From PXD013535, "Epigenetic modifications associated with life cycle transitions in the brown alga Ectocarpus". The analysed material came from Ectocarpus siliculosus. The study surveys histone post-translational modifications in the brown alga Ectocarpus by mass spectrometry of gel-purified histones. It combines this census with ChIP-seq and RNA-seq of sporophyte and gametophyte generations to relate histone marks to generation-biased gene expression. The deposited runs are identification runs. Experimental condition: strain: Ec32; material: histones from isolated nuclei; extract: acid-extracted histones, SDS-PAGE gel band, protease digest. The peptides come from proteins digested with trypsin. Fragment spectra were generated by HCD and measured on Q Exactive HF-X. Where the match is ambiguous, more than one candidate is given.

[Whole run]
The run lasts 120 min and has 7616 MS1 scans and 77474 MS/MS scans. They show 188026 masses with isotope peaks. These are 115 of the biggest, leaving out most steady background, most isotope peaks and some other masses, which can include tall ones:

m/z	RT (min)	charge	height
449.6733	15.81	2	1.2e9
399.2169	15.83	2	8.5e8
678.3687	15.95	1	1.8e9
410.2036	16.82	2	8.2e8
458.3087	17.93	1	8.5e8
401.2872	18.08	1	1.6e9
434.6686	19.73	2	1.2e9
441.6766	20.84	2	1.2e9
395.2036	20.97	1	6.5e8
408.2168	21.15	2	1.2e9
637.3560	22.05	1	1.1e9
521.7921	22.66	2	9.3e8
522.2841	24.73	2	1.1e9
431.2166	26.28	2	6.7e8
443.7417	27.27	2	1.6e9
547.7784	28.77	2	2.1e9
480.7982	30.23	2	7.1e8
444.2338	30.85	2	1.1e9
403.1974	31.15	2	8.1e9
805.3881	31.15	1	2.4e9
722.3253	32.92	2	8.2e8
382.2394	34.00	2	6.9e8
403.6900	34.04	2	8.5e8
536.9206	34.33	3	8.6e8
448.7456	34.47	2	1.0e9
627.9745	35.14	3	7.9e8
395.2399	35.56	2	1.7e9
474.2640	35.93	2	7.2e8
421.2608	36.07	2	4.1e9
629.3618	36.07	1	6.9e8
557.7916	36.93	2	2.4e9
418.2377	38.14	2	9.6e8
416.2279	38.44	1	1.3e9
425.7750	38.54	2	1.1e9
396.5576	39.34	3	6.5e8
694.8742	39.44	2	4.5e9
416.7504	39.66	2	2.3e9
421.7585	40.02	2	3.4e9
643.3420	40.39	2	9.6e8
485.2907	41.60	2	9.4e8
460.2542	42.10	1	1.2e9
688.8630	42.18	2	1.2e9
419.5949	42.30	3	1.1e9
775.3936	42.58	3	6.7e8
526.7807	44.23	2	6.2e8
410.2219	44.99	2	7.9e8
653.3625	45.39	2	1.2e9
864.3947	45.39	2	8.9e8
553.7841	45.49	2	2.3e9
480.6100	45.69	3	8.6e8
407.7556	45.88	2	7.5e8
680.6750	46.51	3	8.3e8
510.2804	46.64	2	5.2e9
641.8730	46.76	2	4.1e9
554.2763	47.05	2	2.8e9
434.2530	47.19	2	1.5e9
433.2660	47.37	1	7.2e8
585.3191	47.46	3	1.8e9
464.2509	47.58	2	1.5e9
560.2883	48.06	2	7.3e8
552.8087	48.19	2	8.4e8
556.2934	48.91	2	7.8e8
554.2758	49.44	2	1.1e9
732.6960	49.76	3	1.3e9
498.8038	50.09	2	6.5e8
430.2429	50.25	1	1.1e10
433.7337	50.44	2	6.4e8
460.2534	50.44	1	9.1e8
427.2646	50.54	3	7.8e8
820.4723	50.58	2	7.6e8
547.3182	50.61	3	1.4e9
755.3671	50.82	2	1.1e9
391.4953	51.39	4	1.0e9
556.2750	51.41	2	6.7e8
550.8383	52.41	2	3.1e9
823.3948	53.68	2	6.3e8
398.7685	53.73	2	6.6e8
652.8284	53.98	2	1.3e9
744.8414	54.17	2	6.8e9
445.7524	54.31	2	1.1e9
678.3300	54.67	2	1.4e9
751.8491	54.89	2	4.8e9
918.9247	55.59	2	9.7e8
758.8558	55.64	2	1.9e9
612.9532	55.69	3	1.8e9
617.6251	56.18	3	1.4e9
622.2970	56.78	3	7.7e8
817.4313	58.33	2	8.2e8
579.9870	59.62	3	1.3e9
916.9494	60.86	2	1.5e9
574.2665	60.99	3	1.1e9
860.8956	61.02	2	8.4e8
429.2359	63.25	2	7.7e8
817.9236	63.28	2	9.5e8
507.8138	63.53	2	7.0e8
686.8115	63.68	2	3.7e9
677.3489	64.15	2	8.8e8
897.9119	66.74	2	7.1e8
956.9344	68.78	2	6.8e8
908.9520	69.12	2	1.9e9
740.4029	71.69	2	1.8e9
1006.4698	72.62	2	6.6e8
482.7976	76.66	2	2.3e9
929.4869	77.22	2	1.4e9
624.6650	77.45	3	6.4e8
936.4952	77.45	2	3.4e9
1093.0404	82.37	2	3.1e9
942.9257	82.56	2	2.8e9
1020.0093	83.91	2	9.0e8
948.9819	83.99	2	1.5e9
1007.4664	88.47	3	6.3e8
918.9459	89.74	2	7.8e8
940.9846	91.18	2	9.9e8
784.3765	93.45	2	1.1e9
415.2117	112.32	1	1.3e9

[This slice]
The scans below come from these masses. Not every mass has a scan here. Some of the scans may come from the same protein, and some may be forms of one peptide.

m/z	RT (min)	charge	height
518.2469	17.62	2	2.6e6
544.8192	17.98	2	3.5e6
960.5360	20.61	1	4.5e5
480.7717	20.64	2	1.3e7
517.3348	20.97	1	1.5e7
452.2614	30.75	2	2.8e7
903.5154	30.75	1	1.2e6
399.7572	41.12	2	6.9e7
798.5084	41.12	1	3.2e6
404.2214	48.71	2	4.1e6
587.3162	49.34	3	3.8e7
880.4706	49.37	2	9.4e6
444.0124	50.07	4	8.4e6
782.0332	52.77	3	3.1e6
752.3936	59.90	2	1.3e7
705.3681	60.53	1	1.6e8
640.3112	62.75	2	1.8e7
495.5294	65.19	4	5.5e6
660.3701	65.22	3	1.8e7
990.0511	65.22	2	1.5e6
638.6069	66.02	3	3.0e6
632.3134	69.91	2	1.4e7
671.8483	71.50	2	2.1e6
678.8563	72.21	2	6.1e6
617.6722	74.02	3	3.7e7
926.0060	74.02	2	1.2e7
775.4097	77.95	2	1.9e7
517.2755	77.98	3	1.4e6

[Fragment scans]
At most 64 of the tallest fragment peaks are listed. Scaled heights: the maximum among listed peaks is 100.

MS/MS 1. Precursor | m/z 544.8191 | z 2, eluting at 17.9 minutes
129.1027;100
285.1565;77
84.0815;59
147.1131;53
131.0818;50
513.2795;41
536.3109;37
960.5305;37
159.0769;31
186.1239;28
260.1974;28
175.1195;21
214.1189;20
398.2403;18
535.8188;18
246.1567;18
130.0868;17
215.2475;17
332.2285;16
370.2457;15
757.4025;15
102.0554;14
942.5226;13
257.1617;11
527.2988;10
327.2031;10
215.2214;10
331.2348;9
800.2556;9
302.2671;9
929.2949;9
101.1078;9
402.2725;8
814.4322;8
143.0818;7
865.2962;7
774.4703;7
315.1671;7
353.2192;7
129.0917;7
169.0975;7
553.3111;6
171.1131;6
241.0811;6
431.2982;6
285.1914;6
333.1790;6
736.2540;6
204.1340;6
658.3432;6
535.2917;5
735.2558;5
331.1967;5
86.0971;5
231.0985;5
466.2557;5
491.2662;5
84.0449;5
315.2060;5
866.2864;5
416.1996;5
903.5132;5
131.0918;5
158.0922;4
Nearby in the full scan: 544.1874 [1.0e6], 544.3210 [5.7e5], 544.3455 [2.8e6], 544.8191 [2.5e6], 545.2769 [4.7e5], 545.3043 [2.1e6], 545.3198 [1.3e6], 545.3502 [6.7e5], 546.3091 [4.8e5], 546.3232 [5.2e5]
Assignment: KGETEIVGKK (0.99)
Protein: 60S ribosomal protein L10A (Esi_0005_0219, D8LNU8)
Identified fragments: E-H2O immonium (84.04) | K-NH3 immonium (84.08) | L/I immonium (86.10) | a1+ (101.11) | E immonium (102.06) | y1-H2O+ (129.10) | y1-NH3+ (130.09) | y1-NH3+ isotope (131.09) | y1+ (147.11) | b2-NH3+ (169.10) | b2+ (186.12) | internal VGK (285.19) | b3+ (315.17) | y3-NH3+ (315.21) | y3+ (332.23) | y4+ (431.30) | precursor-H2O++ (535.82) | precursor-NH3++ (536.31) | b6+ (658.34) | b7+ (757.40) | y7+ (774.47) | b8+ (814.43) | y8+ (903.51) | b9+ (942.52) | y9+ (960.53)

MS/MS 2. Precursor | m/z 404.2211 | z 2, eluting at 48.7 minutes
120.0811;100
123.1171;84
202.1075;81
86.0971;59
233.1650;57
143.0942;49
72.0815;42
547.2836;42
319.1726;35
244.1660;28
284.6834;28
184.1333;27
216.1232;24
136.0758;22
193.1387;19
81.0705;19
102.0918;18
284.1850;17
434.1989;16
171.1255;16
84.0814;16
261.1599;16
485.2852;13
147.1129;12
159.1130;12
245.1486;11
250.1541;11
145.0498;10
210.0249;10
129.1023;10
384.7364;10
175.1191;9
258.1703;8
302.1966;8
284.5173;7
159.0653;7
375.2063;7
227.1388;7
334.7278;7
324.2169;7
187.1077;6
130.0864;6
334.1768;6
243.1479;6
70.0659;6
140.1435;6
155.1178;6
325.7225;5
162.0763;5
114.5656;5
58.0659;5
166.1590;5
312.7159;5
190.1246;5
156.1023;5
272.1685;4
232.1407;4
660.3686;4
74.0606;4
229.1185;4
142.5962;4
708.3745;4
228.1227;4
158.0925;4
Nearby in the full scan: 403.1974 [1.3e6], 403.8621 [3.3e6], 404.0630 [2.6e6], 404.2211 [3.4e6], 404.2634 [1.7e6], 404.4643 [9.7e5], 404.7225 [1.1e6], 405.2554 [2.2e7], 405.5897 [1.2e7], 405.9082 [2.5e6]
Assignment: FLLDGSR (0.90)
Protein: Small ubiquitin-like modifier (Esi_0029_0113, D7FVD5)
Identified fragments: L/I immonium (86.10) | F immonium (120.08) | y1-NH3+ (158.09) | y1+ (175.12) | a2+ (233.17) | b2-H2O+ (243.15) | b2+ (261.16) | y3+ (319.17) | y4+ (434.20) | y5+ (547.28) | y6+ (660.37)

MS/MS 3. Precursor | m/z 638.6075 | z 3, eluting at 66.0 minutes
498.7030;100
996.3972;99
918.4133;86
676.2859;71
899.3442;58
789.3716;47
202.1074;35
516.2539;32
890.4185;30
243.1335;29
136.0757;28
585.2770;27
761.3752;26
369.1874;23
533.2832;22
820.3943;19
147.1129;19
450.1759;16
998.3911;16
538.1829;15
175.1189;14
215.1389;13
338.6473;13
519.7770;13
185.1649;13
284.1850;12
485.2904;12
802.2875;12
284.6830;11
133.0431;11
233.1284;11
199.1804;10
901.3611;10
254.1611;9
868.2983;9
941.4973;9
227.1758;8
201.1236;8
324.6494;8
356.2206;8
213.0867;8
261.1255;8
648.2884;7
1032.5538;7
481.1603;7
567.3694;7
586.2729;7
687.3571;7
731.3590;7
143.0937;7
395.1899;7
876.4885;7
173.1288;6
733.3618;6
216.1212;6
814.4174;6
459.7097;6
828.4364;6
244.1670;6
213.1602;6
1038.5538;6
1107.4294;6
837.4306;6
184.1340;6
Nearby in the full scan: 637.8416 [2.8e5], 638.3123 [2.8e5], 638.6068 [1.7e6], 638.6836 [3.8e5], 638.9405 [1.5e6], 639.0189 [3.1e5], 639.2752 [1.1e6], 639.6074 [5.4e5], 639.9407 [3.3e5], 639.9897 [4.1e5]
Assignment: no confident match
Part of the spectrum fits: LEIVSAELGGMR (2+), giving y1+ (175.12) | b2+ (243.13) | b3+ (356.22) | y5+ (533.28) | y7+ (733.36) | y8+ (820.39) | y10+ (1032.55)

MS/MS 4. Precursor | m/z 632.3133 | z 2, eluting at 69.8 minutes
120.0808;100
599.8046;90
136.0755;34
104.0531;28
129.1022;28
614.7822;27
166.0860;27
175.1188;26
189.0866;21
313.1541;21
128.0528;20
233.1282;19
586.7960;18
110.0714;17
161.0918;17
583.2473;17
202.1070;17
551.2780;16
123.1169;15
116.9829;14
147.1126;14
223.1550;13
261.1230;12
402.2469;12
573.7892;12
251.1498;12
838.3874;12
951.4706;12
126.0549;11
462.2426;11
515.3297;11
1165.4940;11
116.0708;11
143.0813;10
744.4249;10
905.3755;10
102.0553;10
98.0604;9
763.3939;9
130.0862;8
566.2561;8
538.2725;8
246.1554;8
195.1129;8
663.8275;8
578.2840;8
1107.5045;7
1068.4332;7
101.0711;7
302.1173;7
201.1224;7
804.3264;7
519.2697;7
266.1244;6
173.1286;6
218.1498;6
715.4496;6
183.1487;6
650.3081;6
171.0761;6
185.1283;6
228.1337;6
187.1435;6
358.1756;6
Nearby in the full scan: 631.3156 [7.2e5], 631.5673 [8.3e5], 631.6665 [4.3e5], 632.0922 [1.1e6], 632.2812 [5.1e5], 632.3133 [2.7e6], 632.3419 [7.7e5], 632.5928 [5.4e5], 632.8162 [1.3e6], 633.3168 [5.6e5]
Assignment: STMGPVHQIFF (0.90)
Protein: 60S ribosomal protein L10A (Esi_0005_0219, D8LNU8)
Identified fragments: Q immonium (101.07) | M immonium (104.05) | H immonium (110.07) | F immonium (120.08) | a2+ (161.09) | y1+ (166.09) | b2-H2O+ (171.08) | b2+ (189.09) | b3-H2O+ (302.12) | y2+ (313.15) | internal PVHQ (462.24) | y9++ (538.27) | b8+ (838.39) | b9+ (951.47)

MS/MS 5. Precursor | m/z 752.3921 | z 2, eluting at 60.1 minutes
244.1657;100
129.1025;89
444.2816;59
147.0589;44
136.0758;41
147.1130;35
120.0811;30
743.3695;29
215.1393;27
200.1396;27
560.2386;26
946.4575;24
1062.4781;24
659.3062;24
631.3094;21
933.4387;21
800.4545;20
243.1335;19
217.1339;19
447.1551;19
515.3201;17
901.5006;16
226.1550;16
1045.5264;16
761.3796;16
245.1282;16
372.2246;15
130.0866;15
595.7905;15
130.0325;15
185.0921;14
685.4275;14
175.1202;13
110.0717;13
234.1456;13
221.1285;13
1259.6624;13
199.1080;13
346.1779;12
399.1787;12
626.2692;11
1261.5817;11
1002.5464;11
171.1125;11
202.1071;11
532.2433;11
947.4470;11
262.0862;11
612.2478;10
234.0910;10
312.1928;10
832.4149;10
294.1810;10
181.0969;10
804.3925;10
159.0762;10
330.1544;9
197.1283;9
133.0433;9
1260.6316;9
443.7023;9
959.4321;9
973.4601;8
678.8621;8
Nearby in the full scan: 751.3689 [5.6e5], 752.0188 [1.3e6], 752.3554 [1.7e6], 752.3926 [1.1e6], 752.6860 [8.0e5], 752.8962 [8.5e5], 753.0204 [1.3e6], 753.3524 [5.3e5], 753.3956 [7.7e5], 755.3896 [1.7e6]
Assignment: FPTLVNAGDNLQSK (0.99)
Protein: 60S ribosomal protein L10A (Esi_0005_0219, D8LNU8)
Identified fragments: F immonium (120.08) | y1-H2O+ (129.10) | y1-NH3+ (130.09) | y1+ (147.11) | a2+ (217.13) | y2+ (234.15) | b2+ (245.13) | internal PTL-H2O (294.18) | internal PTL (312.19) | b3+ (346.18) | y13++ (678.86) | y7-H2O+ (743.37) | y7+ (761.38) | y8+ (832.41) | y9+ (946.46) | y10+ (1045.53) | y12+ (1259.66)

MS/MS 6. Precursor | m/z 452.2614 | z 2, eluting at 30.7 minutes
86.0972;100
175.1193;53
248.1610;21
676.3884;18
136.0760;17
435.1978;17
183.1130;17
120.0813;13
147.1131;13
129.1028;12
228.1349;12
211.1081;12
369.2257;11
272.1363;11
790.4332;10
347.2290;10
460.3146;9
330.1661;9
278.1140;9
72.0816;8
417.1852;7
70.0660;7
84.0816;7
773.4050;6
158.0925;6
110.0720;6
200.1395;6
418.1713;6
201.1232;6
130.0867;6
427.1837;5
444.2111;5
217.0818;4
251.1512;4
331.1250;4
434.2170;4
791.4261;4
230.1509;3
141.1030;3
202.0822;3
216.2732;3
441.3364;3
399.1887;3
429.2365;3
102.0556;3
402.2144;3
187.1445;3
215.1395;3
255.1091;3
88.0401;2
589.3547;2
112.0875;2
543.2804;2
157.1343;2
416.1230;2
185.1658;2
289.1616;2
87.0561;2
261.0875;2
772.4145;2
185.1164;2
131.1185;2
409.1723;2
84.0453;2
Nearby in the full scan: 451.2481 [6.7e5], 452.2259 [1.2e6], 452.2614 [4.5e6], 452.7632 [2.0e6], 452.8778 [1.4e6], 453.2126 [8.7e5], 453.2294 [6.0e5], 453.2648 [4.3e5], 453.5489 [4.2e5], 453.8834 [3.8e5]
Assignment: LNSELVTK (0.99)
Protein: 60S ribosomal protein L10A (Esi_0005_0219, D8LNU8)
Identified fragments: V immonium (72.08) | E-H2O immonium (84.05) | K-NH3 immonium (84.08) | L/I immonium (86.10) | N immonium (87.06) | E immonium (102.06) | y1-H2O+ (129.10) | y1-NH3+ (130.09) | y1+ (147.11) | internal VT-H2O (183.11) | a2+ (200.14) | internal VT (201.12) | internal NS (202.08) | b2-NH3+ (211.11) | internal SE (217.08) | b2+ (228.13) | y2-H2O+ (230.15) | y2+ (248.16) | internal SEL (330.17) | internal NSE (331.13) | y3+ (347.23) | b4-NH3+ (427.18) | internal SELV (429.24) | b4+ (444.21) | y4+ (460.31) | y5+ (589.35) | y6+ (676.39) | y7-H2O+ (772.41) | y7-NH3+ (773.41) | y7+ (790.43)

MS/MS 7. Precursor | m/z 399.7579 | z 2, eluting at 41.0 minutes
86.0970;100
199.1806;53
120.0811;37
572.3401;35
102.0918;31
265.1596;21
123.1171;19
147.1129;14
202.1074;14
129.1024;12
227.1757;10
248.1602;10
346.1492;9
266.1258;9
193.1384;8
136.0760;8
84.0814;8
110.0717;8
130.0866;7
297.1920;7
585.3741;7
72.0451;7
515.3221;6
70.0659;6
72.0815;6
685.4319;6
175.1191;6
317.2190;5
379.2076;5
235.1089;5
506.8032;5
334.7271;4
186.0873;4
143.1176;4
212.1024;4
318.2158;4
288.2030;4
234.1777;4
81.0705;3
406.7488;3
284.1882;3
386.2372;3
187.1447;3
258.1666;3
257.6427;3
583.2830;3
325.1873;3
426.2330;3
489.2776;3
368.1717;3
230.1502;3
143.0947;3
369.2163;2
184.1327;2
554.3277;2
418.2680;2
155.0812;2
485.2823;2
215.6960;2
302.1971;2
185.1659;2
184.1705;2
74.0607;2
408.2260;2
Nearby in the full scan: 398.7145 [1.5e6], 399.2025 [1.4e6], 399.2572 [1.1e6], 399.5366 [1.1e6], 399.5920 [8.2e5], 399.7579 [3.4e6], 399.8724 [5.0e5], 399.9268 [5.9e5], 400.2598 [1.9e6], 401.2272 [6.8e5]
Assignment: LLGPGLTK (0.99)
Protein: 60S ribosomal protein L10A (Esi_0005_0219, D8LNU8)
Identified fragments: P immonium (70.07) | T immonium (74.06) | K-NH3 immonium (84.08) | L/I immonium (86.10) | y1-H2O+ (129.10) | y1-NH3+ (130.09) | y1+ (147.11) | internal GP (155.08) | a2+ (199.18) | internal GPG (212.10) | b2+ (227.18) | y2-H2O+ (230.15) | y2+ (248.16) | y5++ (258.17) | internal LGPG (325.19) | internal PGLT (369.22) | y4+ (418.27) | y5+ (515.32) | y6-H2O+ (554.33) | y6+ (572.34) | y7+ (685.43)

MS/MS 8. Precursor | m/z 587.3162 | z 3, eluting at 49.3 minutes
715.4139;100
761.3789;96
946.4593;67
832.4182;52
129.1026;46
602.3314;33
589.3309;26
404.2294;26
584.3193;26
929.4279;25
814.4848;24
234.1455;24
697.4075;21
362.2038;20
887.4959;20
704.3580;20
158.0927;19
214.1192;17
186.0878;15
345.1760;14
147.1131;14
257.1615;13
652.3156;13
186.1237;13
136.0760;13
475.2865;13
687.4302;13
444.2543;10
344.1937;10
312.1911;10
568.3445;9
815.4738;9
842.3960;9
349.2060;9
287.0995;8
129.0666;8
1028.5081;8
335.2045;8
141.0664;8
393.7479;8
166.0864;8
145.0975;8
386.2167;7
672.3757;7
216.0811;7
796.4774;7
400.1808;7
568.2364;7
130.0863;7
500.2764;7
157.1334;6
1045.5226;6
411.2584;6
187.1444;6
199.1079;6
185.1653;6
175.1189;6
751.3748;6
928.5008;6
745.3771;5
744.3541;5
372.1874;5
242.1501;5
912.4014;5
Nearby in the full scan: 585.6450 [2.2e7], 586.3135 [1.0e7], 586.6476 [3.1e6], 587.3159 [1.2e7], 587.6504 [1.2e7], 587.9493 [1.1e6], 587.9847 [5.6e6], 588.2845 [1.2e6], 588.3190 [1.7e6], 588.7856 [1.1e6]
Relative to scan 5, the neutral mass is about 256.16 Da heavier. Recurring here: scan 5's y1+, y2+, y7+, y8+, y9+ and y10+. Shifted by that mass: scan 5's b3+ to 602.33 (b6+ here).
Assignment: AGKFPTLVNAGDNLQSK (0.99)
Protein: 60S ribosomal protein L10A (Esi_0005_0219, D8LNU8)
Identified fragments: b2+ (129.07) | y1-H2O+ (129.10) | y1-NH3+ (130.09) | y1+ (147.11) | internal NA-CO (158.09) | internal NA (186.09) | internal GK (186.12) | internal PT (199.11) | internal VN (214.12) | y2+ (234.15) | internal LQ (242.15) | b3+ (257.16) | internal GDN (287.10) | internal PTL (312.19) | y3-H2O+ (344.19) | y3-NH3+ (345.18) | b7-H2O++ (349.21) | y3+ (362.20) | y7-H2O++ (372.19) | b4-H2O+ (386.22) | internal GDNL (400.18) | b4+ (404.23) | internal PTLV (411.26) | y4+ (475.29) | b6-H2O+ (584.32) | y5+ (589.33) | b6+ (602.33) | b7-H2O+ (697.41) | y6+ (704.36) | b7+ (715.41) | y7-NH3+ (744.35) | y7+ (761.38) | b8-H2O+ (796.48) | b8+ (814.48) | y8+ (832.42) | y9-NH3+ (929.43) | y9+ (946.46) | y10-NH3+ (1028.51) | y10+ (1045.52)

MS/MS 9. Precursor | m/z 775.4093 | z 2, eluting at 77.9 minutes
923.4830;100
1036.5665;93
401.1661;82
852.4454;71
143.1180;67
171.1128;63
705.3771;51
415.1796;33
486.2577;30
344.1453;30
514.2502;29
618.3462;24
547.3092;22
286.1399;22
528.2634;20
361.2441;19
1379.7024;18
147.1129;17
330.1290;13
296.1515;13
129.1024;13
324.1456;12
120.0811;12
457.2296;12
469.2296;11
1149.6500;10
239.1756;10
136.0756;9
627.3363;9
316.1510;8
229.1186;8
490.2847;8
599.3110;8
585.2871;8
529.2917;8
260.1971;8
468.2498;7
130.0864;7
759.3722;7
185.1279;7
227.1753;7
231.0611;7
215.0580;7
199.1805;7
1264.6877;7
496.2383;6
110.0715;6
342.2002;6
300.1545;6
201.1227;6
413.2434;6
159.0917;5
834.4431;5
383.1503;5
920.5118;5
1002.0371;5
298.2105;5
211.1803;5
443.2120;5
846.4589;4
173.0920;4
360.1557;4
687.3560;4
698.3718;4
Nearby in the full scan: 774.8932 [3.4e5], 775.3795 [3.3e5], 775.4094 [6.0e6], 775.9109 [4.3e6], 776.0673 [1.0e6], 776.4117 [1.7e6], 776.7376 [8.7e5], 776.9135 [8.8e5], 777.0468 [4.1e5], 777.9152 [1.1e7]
Assignment: AVDDILAFSAGETIK (0.99)
Protein: 60S ribosomal protein L10A (Esi_0005_0219, D8LNU8)
Identified fragments: F immonium (120.08) | y1-H2O+ (129.10) | y1-NH3+ (130.09) | a2+ (143.12) | y1+ (147.11) | b2+ (171.11) | internal LA (185.13) | internal IL-CO (199.18) | internal DI-CO (201.12) | internal IL (227.18) | internal DI (229.12) | internal DD (231.06) | y2+ (260.20) | b3+ (286.14) | internal ILA (298.21) | internal VDD (330.13) | internal DIL (342.20) | internal DDI (344.15) | y3+ (361.24) | b4+ (401.17) | internal VDDI (443.21) | internal DDIL (457.23) | a5+ (486.26) | y4+ (490.28) | b5-H2O+ (496.24) | b5+ (514.25) | y5+ (547.31) | y6+ (618.35) | b6+ (627.34) | b7+ (698.37) | y7+ (705.38) | y8-H2O+ (834.44) | y8+ (852.45) | y9+ (923.48) | y10+ (1036.57) | y11+ (1149.65) | y12+ (1264.69) | y13+ (1379.70)

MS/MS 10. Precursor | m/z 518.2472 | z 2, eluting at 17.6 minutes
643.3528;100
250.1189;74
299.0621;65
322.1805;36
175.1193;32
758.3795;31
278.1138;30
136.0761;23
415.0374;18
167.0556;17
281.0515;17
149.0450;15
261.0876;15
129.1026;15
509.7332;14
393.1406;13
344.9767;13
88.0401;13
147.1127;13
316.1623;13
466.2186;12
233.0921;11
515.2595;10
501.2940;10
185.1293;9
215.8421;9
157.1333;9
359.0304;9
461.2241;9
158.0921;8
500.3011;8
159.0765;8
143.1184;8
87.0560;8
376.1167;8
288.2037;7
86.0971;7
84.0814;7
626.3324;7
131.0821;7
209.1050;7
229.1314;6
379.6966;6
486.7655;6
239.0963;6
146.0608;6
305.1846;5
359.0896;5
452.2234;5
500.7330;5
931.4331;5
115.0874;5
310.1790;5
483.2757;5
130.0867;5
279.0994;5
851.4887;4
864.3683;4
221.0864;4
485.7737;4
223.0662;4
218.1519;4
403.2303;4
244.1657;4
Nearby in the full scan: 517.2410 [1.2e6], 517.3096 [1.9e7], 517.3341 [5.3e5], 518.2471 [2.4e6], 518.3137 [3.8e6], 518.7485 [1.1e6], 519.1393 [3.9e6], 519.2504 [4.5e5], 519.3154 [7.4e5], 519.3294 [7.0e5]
Assignment: NYDPQRDK (0.99)
Protein: 60S ribosomal protein L10A (Esi_0005_0219, D8LNU8)
Identified fragments: K-NH3 immonium (84.08) | a1+ (87.06) | D immonium (88.04) | y1-H2O+ (129.10) | y1-NH3+ (130.09) | Y immonium (136.08) | y1+ (147.11) | a2+ (250.12) | b2-NH3+ (261.09) | b2+ (278.11) | internal YD (279.10) | y5++ (322.18) | b3-NH3+ (376.12) | y6++ (379.70) | b3+ (393.14) | y7-H2O++ (452.22) | y7++ (461.22) | precursor-NH3++ (509.73) | y5-NH3+ (626.33) | y5+ (643.35) | y6+ (758.38)

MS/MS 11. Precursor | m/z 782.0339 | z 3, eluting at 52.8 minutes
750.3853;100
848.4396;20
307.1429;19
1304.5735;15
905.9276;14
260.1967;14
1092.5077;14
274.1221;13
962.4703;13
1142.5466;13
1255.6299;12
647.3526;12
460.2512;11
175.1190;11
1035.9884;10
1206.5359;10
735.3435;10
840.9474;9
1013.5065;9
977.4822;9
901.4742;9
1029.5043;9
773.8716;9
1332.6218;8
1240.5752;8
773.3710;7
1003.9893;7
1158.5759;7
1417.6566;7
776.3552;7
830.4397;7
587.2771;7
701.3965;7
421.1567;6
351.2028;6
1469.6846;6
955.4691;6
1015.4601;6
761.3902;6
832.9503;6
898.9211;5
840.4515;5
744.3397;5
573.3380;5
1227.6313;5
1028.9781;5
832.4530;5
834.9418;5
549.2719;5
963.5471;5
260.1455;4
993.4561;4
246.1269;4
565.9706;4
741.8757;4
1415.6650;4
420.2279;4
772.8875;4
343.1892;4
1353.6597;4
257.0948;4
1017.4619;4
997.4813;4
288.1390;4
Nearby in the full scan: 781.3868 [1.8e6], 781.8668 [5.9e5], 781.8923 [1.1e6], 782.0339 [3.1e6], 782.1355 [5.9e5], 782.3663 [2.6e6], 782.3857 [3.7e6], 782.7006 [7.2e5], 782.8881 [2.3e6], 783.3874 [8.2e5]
Assignment: LC(cam)M(ox)LGNAVHC(pam)EQAEQIGLDR (0.90)
Protein: 60S ribosomal protein L10A (Esi_0005_0219, D8LNU8)
Identified fragments: y1+ (175.12) | a2+ (246.13) | b2+ (274.12) | y6++ (351.20) | b3+ (421.16) | y4+ (460.25) | y5+ (573.34) | y6+ (701.40) | y12++ (735.34) | y19+++ (744.34) | y7+ (830.44) | y8+ (901.47) | y16++ (905.93) | y17++ (962.47) | y18-CH4SO++ (1003.99) | y18++ (1035.99) | y10+ (1158.58) | y11+ (1332.62) | y12+ (1469.68)

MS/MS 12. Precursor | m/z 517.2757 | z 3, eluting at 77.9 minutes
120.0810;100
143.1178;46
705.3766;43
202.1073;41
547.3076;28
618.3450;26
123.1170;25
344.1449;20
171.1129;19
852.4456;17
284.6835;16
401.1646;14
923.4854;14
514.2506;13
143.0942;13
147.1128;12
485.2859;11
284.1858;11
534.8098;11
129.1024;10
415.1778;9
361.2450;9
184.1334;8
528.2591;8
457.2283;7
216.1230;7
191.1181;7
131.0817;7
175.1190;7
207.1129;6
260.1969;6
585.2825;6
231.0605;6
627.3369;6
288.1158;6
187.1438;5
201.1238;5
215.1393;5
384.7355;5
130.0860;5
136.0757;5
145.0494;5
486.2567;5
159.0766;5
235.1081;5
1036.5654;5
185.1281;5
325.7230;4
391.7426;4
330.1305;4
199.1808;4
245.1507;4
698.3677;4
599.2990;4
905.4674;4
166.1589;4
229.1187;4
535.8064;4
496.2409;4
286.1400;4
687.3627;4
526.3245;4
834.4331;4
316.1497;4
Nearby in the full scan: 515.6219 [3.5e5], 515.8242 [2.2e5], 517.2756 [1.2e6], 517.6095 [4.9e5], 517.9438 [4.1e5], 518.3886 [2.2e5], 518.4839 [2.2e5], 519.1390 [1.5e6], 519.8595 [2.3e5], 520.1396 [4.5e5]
Same neutral mass as scan 9, at another charge and at about the same time. The peaks in common include that scan's y2+, y3+, y5+, y6+, y7+, y8+, y9+ and y10+.
Assignment: AVDDILAFSAGETIK (0.99)
Protein: 60S ribosomal protein L10A (Esi_0005_0219, D8LNU8)
Identified fragments: F immonium (120.08) | y1-H2O+ (129.10) | y1-NH3+ (130.09) | internal SA-CO (131.08) | a2+ (143.12) | y1+ (147.11) | internal SA (159.08) | b2+ (171.11) | internal LA (185.13) | internal TI-CO (187.14) | internal DI-CO (201.12) | internal FS-CO (207.11) | internal TI (215.14) | internal DI (229.12) | internal DD (231.06) | internal FS (235.11) | y2+ (260.20) | b3+ (286.14) | internal VDD (330.13) | internal DDI (344.14) | y3+ (361.25) | b4+ (401.16) | internal DDIL (457.23) | a5+ (486.26) | b5-H2O+ (496.24) | b5+ (514.25) | y5+ (547.31) | y6+ (618.35) | b6+ (627.34) | y7-H2O+ (687.36) | b7+ (698.37) | y7+ (705.38) | y8-H2O+ (834.43) | y8+ (852.45) | y9-H2O+ (905.47) | y9+ (923.49) | y10+ (1036.57)

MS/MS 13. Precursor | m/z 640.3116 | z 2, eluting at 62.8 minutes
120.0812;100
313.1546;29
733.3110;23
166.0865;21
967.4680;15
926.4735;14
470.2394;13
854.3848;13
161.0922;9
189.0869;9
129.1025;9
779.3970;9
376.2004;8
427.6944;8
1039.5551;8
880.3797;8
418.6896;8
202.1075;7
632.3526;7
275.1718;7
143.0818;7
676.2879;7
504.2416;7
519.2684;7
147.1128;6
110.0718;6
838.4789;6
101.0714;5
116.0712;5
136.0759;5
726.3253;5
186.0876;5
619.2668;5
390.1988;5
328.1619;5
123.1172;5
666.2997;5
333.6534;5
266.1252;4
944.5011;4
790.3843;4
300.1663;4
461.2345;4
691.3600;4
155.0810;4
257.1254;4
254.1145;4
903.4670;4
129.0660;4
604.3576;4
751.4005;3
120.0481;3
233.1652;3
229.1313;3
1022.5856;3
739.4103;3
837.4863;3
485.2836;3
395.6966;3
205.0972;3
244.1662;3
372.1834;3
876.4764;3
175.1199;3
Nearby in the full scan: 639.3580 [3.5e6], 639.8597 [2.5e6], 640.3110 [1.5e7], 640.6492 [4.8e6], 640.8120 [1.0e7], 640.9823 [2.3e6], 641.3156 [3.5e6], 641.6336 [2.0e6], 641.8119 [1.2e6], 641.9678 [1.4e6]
Relative to scan 4, the neutral mass is about 16.00 Da heavier. The peaks in common include scan 4's b2+, y1+ and y2+. Shifted by that mass: that scan's b8+ to 854.38, b9+ to 967.47.
Assignment: STM(ox)GPVHQIFF (0.99)
Protein: 60S ribosomal protein L10A (Esi_0005_0219, D8LNU8)
Identified fragments: Q immonium (101.07) | H immonium (110.07) | F immonium (120.08) | internal GP (155.08) | a2+ (161.09) | y1+ (166.09) | b2+ (189.09) | internal HQ (266.13) | y2+ (313.15) | b8-H2O++ (418.69) | b8++ (427.69) | y5+ (691.36) | b7+ (726.33) | b8-CH4SO+ (790.38) | b8+ (854.38) | b9-CH4SO+ (903.47) | y8+ (944.50) | b9+ (967.47)

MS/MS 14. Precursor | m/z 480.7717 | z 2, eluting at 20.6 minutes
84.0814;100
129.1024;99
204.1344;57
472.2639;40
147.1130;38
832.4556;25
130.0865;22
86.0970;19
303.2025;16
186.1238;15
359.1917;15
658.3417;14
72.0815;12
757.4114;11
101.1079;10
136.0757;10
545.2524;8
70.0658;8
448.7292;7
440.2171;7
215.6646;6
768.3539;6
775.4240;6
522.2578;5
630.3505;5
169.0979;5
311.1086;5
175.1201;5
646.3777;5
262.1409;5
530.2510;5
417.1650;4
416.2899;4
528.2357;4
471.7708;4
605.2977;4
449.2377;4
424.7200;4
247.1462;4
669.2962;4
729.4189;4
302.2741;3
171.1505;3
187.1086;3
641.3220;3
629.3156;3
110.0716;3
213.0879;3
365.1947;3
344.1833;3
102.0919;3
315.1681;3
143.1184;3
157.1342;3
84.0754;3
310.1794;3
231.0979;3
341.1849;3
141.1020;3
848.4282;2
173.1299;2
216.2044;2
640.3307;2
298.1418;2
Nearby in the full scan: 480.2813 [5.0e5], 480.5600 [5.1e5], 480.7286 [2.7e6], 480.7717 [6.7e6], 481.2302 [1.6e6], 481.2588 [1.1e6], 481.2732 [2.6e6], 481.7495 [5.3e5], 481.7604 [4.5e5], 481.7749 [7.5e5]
Compared with scan 1, the neutral mass is about 128.09 Da lighter. Recurring here: that scan's b2+, b3+, b6+, b7+ and y1+. Moved by the same mass: that scan's y3+ to 204.13 (y2+ here), y4+ to 303.20 (y3+ here), y7+ to 646.38 (y6+ here), y8+ to 775.42 (y7+ here).
Assignment: KGETEIVGK (0.99)
Protein: 60S ribosomal protein L10A (Esi_0005_0219, D8LNU8)
Identified fragments: V immonium (72.08) | K-NH3 immonium (84.08) | L/I immonium (86.10) | a1+ (101.11) | y1-H2O+ (129.10) | y1-NH3+ (130.09) | y1+ (147.11) | b2-NH3+ (169.10) | b2+ (186.12) | y2-NH3+ (187.11) | y2+ (204.13) | internal ET-H2O (213.09) | internal ET (231.10) | b3-NH3+ (298.14) | y3+ (303.20) | b3+ (315.17) | internal TEI (344.18) | y4+ (416.29) | internal GETE (417.17) | precursor-H2O++ (471.77) | precursor-NH3++ (472.26) | b5-NH3+ (528.24) | b5+ (545.25) | a6+ (630.35) | b6-H2O+ (640.33) | b6-NH3+ (641.32) | y6+ (646.38) | b6+ (658.34) | a7+ (729.42) | b7+ (757.41) | y7+ (775.42)

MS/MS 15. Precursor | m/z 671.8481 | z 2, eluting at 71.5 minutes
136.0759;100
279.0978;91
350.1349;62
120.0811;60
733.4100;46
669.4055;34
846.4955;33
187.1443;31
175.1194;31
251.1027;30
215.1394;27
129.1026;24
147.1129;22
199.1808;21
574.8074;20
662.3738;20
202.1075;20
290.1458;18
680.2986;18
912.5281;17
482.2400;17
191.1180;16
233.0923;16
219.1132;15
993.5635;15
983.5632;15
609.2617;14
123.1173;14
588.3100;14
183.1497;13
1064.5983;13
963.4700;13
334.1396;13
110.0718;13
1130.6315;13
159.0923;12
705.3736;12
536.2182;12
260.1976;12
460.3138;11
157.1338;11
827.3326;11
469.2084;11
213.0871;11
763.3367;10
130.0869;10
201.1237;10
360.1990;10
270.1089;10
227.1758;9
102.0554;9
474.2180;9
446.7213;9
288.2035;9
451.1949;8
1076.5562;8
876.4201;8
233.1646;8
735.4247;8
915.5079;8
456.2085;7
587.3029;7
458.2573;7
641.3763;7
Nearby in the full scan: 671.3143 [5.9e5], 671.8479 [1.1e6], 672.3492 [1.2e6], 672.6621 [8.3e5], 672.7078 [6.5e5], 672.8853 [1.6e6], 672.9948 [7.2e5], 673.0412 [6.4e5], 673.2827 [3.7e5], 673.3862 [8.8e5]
Assignment: YDAFLASDSLIK (0.99)
Protein: 60S ribosomal protein L10A (Esi_0005_0219, D8LNU8)
Identified fragments: F immonium (120.08) | y1-H2O+ (129.10) | y1-NH3+ (130.09) | Y immonium (136.08) | y1+ (147.11) | internal AF-CO (191.12) | internal LI-CO (199.18) | internal SL (201.12) | internal AF (219.11) | internal LI (227.18) | a2+ (251.10) | y2+ (260.20) | b2+ (279.10) | internal DAF (334.14) | b3+ (350.13) | y4+ (460.31) | y6+ (662.37) | y7+ (733.41) | y8+ (846.50) | y9+ (993.56) | y10+ (1064.60)
Further peaks fit a co-eluting peptide: TM(ox)SRPFGVALLM(ox)AGFDDR (3+), giving y1+ (175.12) | y2+ (290.15) | y5+ (609.26) | y6+ (680.30) | y7+ (827.33) | b9+ (963.47) | b10+ (1076.56)

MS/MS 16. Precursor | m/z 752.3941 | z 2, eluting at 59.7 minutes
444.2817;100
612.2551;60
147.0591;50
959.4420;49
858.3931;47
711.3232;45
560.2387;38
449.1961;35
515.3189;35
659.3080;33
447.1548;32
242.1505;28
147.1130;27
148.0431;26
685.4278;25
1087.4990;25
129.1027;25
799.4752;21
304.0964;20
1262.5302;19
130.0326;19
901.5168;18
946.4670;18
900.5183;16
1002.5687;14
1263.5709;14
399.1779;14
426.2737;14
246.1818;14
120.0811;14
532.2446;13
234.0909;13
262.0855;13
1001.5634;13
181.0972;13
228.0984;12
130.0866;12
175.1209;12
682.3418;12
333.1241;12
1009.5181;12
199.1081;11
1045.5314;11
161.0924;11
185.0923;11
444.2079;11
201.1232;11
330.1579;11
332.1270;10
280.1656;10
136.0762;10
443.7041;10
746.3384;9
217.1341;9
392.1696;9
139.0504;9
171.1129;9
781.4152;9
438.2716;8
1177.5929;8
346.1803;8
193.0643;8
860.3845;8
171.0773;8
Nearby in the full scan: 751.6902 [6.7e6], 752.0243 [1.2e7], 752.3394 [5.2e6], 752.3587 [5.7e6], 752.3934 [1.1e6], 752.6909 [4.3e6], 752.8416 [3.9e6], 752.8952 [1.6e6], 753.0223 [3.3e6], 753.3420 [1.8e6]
The same precursor as scan 5 and at about the same time. Shared peaks include scan 5's b3+, y1+, y9+ and y10+.
Assignment: FPTLVNAGDNLQSK (0.90)
Protein: 60S ribosomal protein L10A (Esi_0005_0219, D8LNU8)
Identified fragments: F immonium (120.08) | y1-H2O+ (129.10) | y1-NH3+ (130.09) | y1+ (147.11) | a2+ (217.13) | b3+ (346.18) | y9+ (946.47) | y10+ (1045.53)

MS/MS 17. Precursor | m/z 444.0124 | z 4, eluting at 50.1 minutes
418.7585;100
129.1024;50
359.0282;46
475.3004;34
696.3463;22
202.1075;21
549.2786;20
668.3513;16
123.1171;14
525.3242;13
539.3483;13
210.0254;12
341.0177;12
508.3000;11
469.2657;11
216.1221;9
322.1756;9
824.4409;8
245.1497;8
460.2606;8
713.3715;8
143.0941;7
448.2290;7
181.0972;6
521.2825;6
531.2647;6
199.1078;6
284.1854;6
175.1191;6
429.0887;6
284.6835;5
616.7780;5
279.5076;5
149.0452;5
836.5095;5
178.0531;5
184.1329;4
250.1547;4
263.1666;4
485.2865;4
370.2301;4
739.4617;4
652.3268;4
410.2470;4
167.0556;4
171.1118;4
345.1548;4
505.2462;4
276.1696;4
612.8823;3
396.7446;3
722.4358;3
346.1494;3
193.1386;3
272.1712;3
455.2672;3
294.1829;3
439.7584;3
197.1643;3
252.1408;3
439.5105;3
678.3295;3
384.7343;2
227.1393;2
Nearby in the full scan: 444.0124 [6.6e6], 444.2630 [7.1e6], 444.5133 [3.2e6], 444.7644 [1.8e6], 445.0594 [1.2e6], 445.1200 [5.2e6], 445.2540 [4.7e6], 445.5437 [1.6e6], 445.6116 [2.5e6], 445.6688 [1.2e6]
Assignment: RFSGTFKLPTIPRPR (0.99)
Protein: 60S ribosomal protein L10A (Esi_0005_0219, D8LNU8)
Identified fragments: internal PT-CO (171.11) | y1+ (175.12) | internal PT-H2O (181.10) | internal PT (199.11) | y4++ (263.17) | y2+ (272.17) | internal FK (276.17) | y7+++ (279.51) | y6++ (370.23) | y7-NH3++ (410.25) | y7++ (418.76) | precursor-H2O++++ (439.51) | precursor-NH3++++ (439.76) | b4+ (448.23) | b8-H2O++ (460.26) | b8++ (469.27) | y8++ (475.30) | y4-NH3+ (508.30) | a5+ (521.28) | y4+ (525.32) | b5-H2O+ (531.26) | y9++ (539.35) | b5+ (549.28) | y10++ (612.88) | a6+ (668.35) | b6-H2O+ (678.33) | b6+ (696.35) | y6-NH3+ (722.44) | y6+ (739.46) | b7+ (824.44) | y7+ (836.51)

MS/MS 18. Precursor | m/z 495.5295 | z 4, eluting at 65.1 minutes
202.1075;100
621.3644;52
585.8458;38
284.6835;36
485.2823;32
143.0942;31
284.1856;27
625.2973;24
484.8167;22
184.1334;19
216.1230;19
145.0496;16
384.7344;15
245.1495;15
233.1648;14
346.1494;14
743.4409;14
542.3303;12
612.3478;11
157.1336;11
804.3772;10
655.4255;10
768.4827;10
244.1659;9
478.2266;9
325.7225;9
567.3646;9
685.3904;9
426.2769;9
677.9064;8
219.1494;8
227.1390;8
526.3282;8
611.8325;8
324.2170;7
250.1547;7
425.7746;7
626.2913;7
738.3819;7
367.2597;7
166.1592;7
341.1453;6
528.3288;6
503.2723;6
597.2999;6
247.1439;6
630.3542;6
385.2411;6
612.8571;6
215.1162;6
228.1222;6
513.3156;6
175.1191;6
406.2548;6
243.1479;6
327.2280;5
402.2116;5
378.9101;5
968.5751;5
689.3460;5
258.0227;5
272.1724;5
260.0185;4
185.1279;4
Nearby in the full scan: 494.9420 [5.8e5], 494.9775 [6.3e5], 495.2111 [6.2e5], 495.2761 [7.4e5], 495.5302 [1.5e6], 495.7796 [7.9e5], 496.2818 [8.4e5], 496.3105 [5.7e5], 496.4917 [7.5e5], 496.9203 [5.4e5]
Assignment: KYDAFLASDSLIK(me)QIPR (0.90)
Protein: 60S ribosomal protein L10A (Esi_0005_0219, D8LNU8)
Identified fragments: y1+ (175.12) | y5+++ (219.15) | y2+ (272.17) | b4+ (478.23) | y8++ (484.82) | y4+ (513.32) | y9++ (542.33) | y10++ (585.85) | b11-H2O++ (597.30) | y11-NH3++ (612.86) | y11++ (621.36) | b5+ (625.30) | y5+ (655.43) | y12++ (677.91) | b6+ (738.38)

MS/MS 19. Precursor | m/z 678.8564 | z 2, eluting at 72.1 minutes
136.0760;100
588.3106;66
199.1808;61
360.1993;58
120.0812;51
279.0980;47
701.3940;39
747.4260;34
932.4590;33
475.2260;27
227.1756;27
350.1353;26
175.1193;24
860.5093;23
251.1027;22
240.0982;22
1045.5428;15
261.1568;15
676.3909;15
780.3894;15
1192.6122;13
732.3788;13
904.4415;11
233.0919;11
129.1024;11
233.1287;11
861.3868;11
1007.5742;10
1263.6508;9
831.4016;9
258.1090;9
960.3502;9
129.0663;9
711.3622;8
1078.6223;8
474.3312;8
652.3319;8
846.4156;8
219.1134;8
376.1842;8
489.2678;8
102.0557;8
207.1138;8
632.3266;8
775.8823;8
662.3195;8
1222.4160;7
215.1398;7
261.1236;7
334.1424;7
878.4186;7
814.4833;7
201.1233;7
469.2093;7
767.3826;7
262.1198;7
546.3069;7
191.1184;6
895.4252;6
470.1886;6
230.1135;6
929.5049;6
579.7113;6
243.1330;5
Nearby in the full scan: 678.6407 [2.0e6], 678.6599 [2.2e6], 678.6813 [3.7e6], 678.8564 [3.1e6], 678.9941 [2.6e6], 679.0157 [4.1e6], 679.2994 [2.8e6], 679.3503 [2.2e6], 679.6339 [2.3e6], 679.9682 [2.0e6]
Assignment: unidentified

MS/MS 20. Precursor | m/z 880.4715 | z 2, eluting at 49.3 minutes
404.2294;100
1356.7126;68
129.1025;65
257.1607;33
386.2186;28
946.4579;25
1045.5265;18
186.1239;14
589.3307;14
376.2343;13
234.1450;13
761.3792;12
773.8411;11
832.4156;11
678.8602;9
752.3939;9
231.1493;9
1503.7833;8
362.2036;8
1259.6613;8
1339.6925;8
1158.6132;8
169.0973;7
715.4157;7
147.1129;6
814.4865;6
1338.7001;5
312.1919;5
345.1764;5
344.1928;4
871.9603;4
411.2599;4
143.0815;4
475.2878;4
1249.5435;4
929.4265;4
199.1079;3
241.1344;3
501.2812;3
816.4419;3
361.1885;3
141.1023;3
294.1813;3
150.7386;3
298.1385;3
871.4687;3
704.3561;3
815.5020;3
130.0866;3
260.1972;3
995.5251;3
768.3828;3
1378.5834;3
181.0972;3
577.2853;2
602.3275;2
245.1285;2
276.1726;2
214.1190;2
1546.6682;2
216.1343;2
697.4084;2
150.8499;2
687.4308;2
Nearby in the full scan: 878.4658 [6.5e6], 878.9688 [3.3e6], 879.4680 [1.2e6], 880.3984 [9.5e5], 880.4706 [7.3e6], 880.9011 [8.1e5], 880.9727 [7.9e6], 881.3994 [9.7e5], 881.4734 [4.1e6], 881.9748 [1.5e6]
Same neutral mass as scan 8, at another charge and at about the same time. Recurring here: scan 8's y3+, y4+, y5+, y6+, y7+, y8+, y9+ and y10+.
Assignment: AGKFPTLVNAGDNLQSK (0.99)
Protein: 60S ribosomal protein L10A (Esi_0005_0219, D8LNU8)
Identified fragments: y1-H2O+ (129.10) | y1-NH3+ (130.09) | y1+ (147.11) | internal PT-H2O (181.10) | internal GK (186.12) | internal PT (199.11) | internal VN (214.12) | y2-H2O+ (216.13) | y2+ (234.15) | internal FP (245.13) | b3+ (257.16) | internal KF (276.17) | internal PTL-H2O (294.18) | internal PTL (312.19) | y3-H2O+ (344.19) | y3-NH3+ (345.18) | y3+ (362.20) | a4+ (376.23) | b4-H2O+ (386.22) | b4+ (404.23) | internal PTLV (411.26) | y4+ (475.29) | b5+ (501.28) | y5+ (589.33) | b6+ (602.33) | y13++ (678.86) | b7-H2O+ (697.41) | y6+ (704.36) | b7+ (715.42) | y14++ (752.39) | y7+ (761.38) | b8+ (814.49) | y15++ (816.44) | y8+ (832.42) | precursor-H2O++ (871.47) | precursor-NH3++ (871.96) | y9-NH3+ (929.43) | y9+ (946.46) | y10+ (1045.53) | y11+ (1158.61) | y12+ (1259.66) | y13-H2O+ (1338.70) | y13-NH3+ (1339.69) | y13+ (1356.71) | y14+ (1503.78)

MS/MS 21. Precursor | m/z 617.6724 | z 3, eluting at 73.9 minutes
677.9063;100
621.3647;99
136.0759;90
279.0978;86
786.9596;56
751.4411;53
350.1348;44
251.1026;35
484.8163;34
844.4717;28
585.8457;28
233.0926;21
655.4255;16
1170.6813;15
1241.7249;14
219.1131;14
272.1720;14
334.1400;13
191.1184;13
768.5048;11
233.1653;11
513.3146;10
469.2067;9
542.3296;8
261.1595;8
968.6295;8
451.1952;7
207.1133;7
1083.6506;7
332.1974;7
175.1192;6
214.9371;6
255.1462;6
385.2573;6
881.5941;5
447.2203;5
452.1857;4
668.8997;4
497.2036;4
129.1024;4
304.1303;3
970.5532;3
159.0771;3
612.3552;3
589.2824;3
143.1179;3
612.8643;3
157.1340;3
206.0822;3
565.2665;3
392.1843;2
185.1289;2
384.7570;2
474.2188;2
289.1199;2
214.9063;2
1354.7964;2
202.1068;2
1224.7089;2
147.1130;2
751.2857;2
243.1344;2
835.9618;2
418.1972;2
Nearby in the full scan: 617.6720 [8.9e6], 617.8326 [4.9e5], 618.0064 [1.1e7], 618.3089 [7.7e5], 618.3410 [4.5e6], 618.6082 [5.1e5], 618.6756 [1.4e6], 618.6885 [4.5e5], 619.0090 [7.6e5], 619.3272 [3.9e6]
Compared with scan 18, this peptide measures about 128.09 Da lighter. Shared peaks include that scan's y2+, y4+, y5+, y8++, y9++, y10++, y11++ and y12++. Shifted by that mass: that scan's b4+ to 350.13 (b3+ here), b5+ to 497.20 (b4+ here).
Assignment: YDAFLASDSLIK(me)QIPR (0.90)
Protein: 60S ribosomal protein L10A (Esi_0005_0219, D8LNU8)
Identified fragments: Y immonium (136.08) | internal LA-CO (157.13) | internal AS (159.08) | y1+ (175.12) | internal LA (185.13) | internal AF-CO (191.12) | internal AF (219.11) | internal FL-CO (233.17) | a2+ (251.10) | y2-NH3+ (255.15) | internal FL (261.16) | y2+ (272.17) | b2+ (279.10) | internal AFL (332.20) | internal DAF (334.14) | b3+ (350.13) | y6++ (384.76) | y3+ (385.26) | a4+ (469.21) | y8++ (484.82) | b4+ (497.20) | y4+ (513.31) | y9++ (542.33) | y10++ (585.85) | y11-H2O++ (612.36) | y11++ (621.36) | y5+ (655.43) | y12-H2O++ (668.90) | y12++ (677.91) | y13++ (751.44) | y6+ (768.50) | y14++ (786.96) | y15-NH3++ (835.96) | y15++ (844.47) | y7+ (881.59) | y8+ (968.63) | y9+ (1083.65) | y10+ (1170.68) | y11+ (1241.72) | y12+ (1354.80)

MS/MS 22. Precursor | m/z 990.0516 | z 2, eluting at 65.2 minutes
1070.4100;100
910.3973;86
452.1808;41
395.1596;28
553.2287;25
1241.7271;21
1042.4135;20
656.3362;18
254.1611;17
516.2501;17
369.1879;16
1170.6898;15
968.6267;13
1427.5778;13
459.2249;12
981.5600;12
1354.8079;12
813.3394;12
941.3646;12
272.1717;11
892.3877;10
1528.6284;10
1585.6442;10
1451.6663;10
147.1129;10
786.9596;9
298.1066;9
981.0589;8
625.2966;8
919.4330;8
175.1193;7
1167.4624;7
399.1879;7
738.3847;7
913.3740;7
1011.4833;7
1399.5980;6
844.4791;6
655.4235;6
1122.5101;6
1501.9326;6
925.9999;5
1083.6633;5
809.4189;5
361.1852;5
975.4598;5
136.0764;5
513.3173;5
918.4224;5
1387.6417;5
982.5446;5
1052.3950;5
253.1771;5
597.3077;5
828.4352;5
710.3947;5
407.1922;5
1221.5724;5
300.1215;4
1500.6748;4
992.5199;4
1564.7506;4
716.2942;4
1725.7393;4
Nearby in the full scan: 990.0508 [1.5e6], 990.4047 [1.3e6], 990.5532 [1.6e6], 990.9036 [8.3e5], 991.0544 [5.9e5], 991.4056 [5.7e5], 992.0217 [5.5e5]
Same neutral mass as scan 18, in a different charge state and at about the same time. Shared peaks include that scan's b5+, b6+, y1+, y2+, y4+ and y5+.
Assignment: KYDAFLASDSLIK(me)QIPR (0.90)
Protein: 60S ribosomal protein L10A (Esi_0005_0219, D8LNU8)
Identified fragments: Y immonium (136.08) | y1+ (175.12) | y2-H2O+ (254.16) | y2+ (272.17) | b3+ (407.19) | y4+ (513.32) | a5+ (597.31) | b5+ (625.30) | y5+ (655.42) | b6+ (738.38) | y14++ (786.96) | b7+ (809.42) | y15++ (844.48) | y16++ (926.00) | y8+ (968.63) | precursor-H2O++ (981.06) | precursor-H2O++ isotope (981.56) | b9+ (1011.48) | y9+ (1083.66) | y10+ (1170.69) | y11+ (1241.73) | y12+ (1354.81)

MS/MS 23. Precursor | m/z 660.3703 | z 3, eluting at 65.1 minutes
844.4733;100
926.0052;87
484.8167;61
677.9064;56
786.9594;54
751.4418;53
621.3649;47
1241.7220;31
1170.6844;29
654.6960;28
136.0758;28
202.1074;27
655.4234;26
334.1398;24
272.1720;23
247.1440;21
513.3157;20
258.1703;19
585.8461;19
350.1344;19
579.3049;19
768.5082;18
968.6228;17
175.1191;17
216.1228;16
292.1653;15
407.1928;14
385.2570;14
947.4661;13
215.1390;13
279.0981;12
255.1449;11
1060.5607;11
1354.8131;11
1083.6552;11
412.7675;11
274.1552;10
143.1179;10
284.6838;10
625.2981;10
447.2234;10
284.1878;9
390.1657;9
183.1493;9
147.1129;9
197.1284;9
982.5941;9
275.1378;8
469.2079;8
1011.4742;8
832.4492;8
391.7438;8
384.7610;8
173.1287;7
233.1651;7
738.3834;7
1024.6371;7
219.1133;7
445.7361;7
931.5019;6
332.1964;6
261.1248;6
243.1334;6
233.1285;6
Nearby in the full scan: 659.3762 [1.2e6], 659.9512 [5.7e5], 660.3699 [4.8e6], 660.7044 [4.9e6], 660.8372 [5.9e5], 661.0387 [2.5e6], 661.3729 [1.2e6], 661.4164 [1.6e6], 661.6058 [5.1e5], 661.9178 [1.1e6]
Same neutral mass as scan 18, at another charge and at about the same time. Recurring here: scan 18's y1+, y2+, y4+, y5+, y8++, y10++, y11++ and y12++.
Assignment: KYDAFLASDSLIK(me)QIPR (0.90)
Protein: 60S ribosomal protein L10A (Esi_0005_0219, D8LNU8)
Identified fragments: Y immonium (136.08) | y1+ (175.12) | internal AF (219.11) | y2-NH3+ (255.14) | y2+ (272.17) | b2-H2O+ (274.16) | b2-NH3+ (275.14) | internal YD (279.10) | b2+ (292.17) | internal AFL (332.20) | internal DAF (334.14) | internal YDA (350.13) | y6++ (384.76) | y3+ (385.26) | b3-NH3+ (390.17) | b3+ (407.19) | internal DAFL (447.22) | y8++ (484.82) | y4+ (513.32) | y10++ (585.85) | y11++ (621.36) | b5+ (625.30) | precursor-NH3+++ (654.70) | y5+ (655.42) | y12++ (677.91) | b6+ (738.38) | y13++ (751.44) | y6+ (768.51) | y14++ (786.96) | y15++ (844.47) | y16++ (926.01) | y8+ (968.62) | b9+ (1011.47) | y9+ (1083.66) | y10+ (1170.68) | y11+ (1241.72) | y12+ (1354.81)

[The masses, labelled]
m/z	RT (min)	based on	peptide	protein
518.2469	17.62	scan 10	NYDPQRDK	60S ribosomal protein L10A (D8LNU8)
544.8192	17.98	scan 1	KGETEIVGKK	60S ribosomal protein L10A (D8LNU8)
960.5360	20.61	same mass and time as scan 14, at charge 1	KGETEIVGK	60S ribosomal protein L10A (D8LNU8)
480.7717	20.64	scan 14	KGETEIVGK	60S ribosomal protein L10A (D8LNU8)
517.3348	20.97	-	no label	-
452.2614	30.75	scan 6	LNSELVTK	60S ribosomal protein L10A (D8LNU8)
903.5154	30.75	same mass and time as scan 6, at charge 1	LNSELVTK	60S ribosomal protein L10A (D8LNU8)
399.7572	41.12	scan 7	LLGPGLTK	60S ribosomal protein L10A (D8LNU8)
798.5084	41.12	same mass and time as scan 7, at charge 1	LLGPGLTK	60S ribosomal protein L10A (D8LNU8)
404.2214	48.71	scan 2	FLLDGSR	Small ubiquitin-like modifier (D7FVD5)
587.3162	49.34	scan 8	AGKFPTLVNAGDNLQSK	60S ribosomal protein L10A (D8LNU8)
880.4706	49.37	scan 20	AGKFPTLVNAGDNLQSK	60S ribosomal protein L10A (D8LNU8)
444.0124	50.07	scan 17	RFSGTFKLPTIPRPR	60S ribosomal protein L10A (D8LNU8)
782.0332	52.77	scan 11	LC(cam)M(ox)LGNAVHC(pam)EQAEQIGLDR	60S ribosomal protein L10A (D8LNU8)
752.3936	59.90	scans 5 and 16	FPTLVNAGDNLQSK	60S ribosomal protein L10A (D8LNU8)
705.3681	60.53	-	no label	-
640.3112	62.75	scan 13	STM(ox)GPVHQIFF	60S ribosomal protein L10A (D8LNU8)
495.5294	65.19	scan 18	KYDAFLASDSLIK(me)QIPR	60S ribosomal protein L10A (D8LNU8)
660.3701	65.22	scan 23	KYDAFLASDSLIK(me)QIPR	60S ribosomal protein L10A (D8LNU8)
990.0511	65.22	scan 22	KYDAFLASDSLIK(me)QIPR	60S ribosomal protein L10A (D8LNU8)
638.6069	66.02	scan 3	no label	-
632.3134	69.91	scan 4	STMGPVHQIFF	60S ribosomal protein L10A (D8LNU8)
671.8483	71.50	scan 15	YDAFLASDSLIK	60S ribosomal protein L10A (D8LNU8)
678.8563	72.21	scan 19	no label	-
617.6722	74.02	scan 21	YDAFLASDSLIK(me)QIPR	60S ribosomal protein L10A (D8LNU8)
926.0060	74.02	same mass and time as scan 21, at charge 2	YDAFLASDSLIK(me)QIPR	60S ribosomal protein L10A (D8LNU8)
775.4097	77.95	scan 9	AVDDILAFSAGETIK	60S ribosomal protein L10A (D8LNU8)
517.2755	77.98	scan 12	AVDDILAFSAGETIK	60S ribosomal protein L10A (D8LNU8)

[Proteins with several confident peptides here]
- Scans 1, 4, 5, 6, 7, 8, 9, 10, 11, 12, 13, 14, 15, 16, 17, 18, 20, 21, 22 and 23: 14 peptides of 60S ribosomal protein L10A (Esi_0005_0219, D8LNU8). These scans cover residues 5-37, 52-74, 77-96, 118-159 and 220-230 of its 230 residues.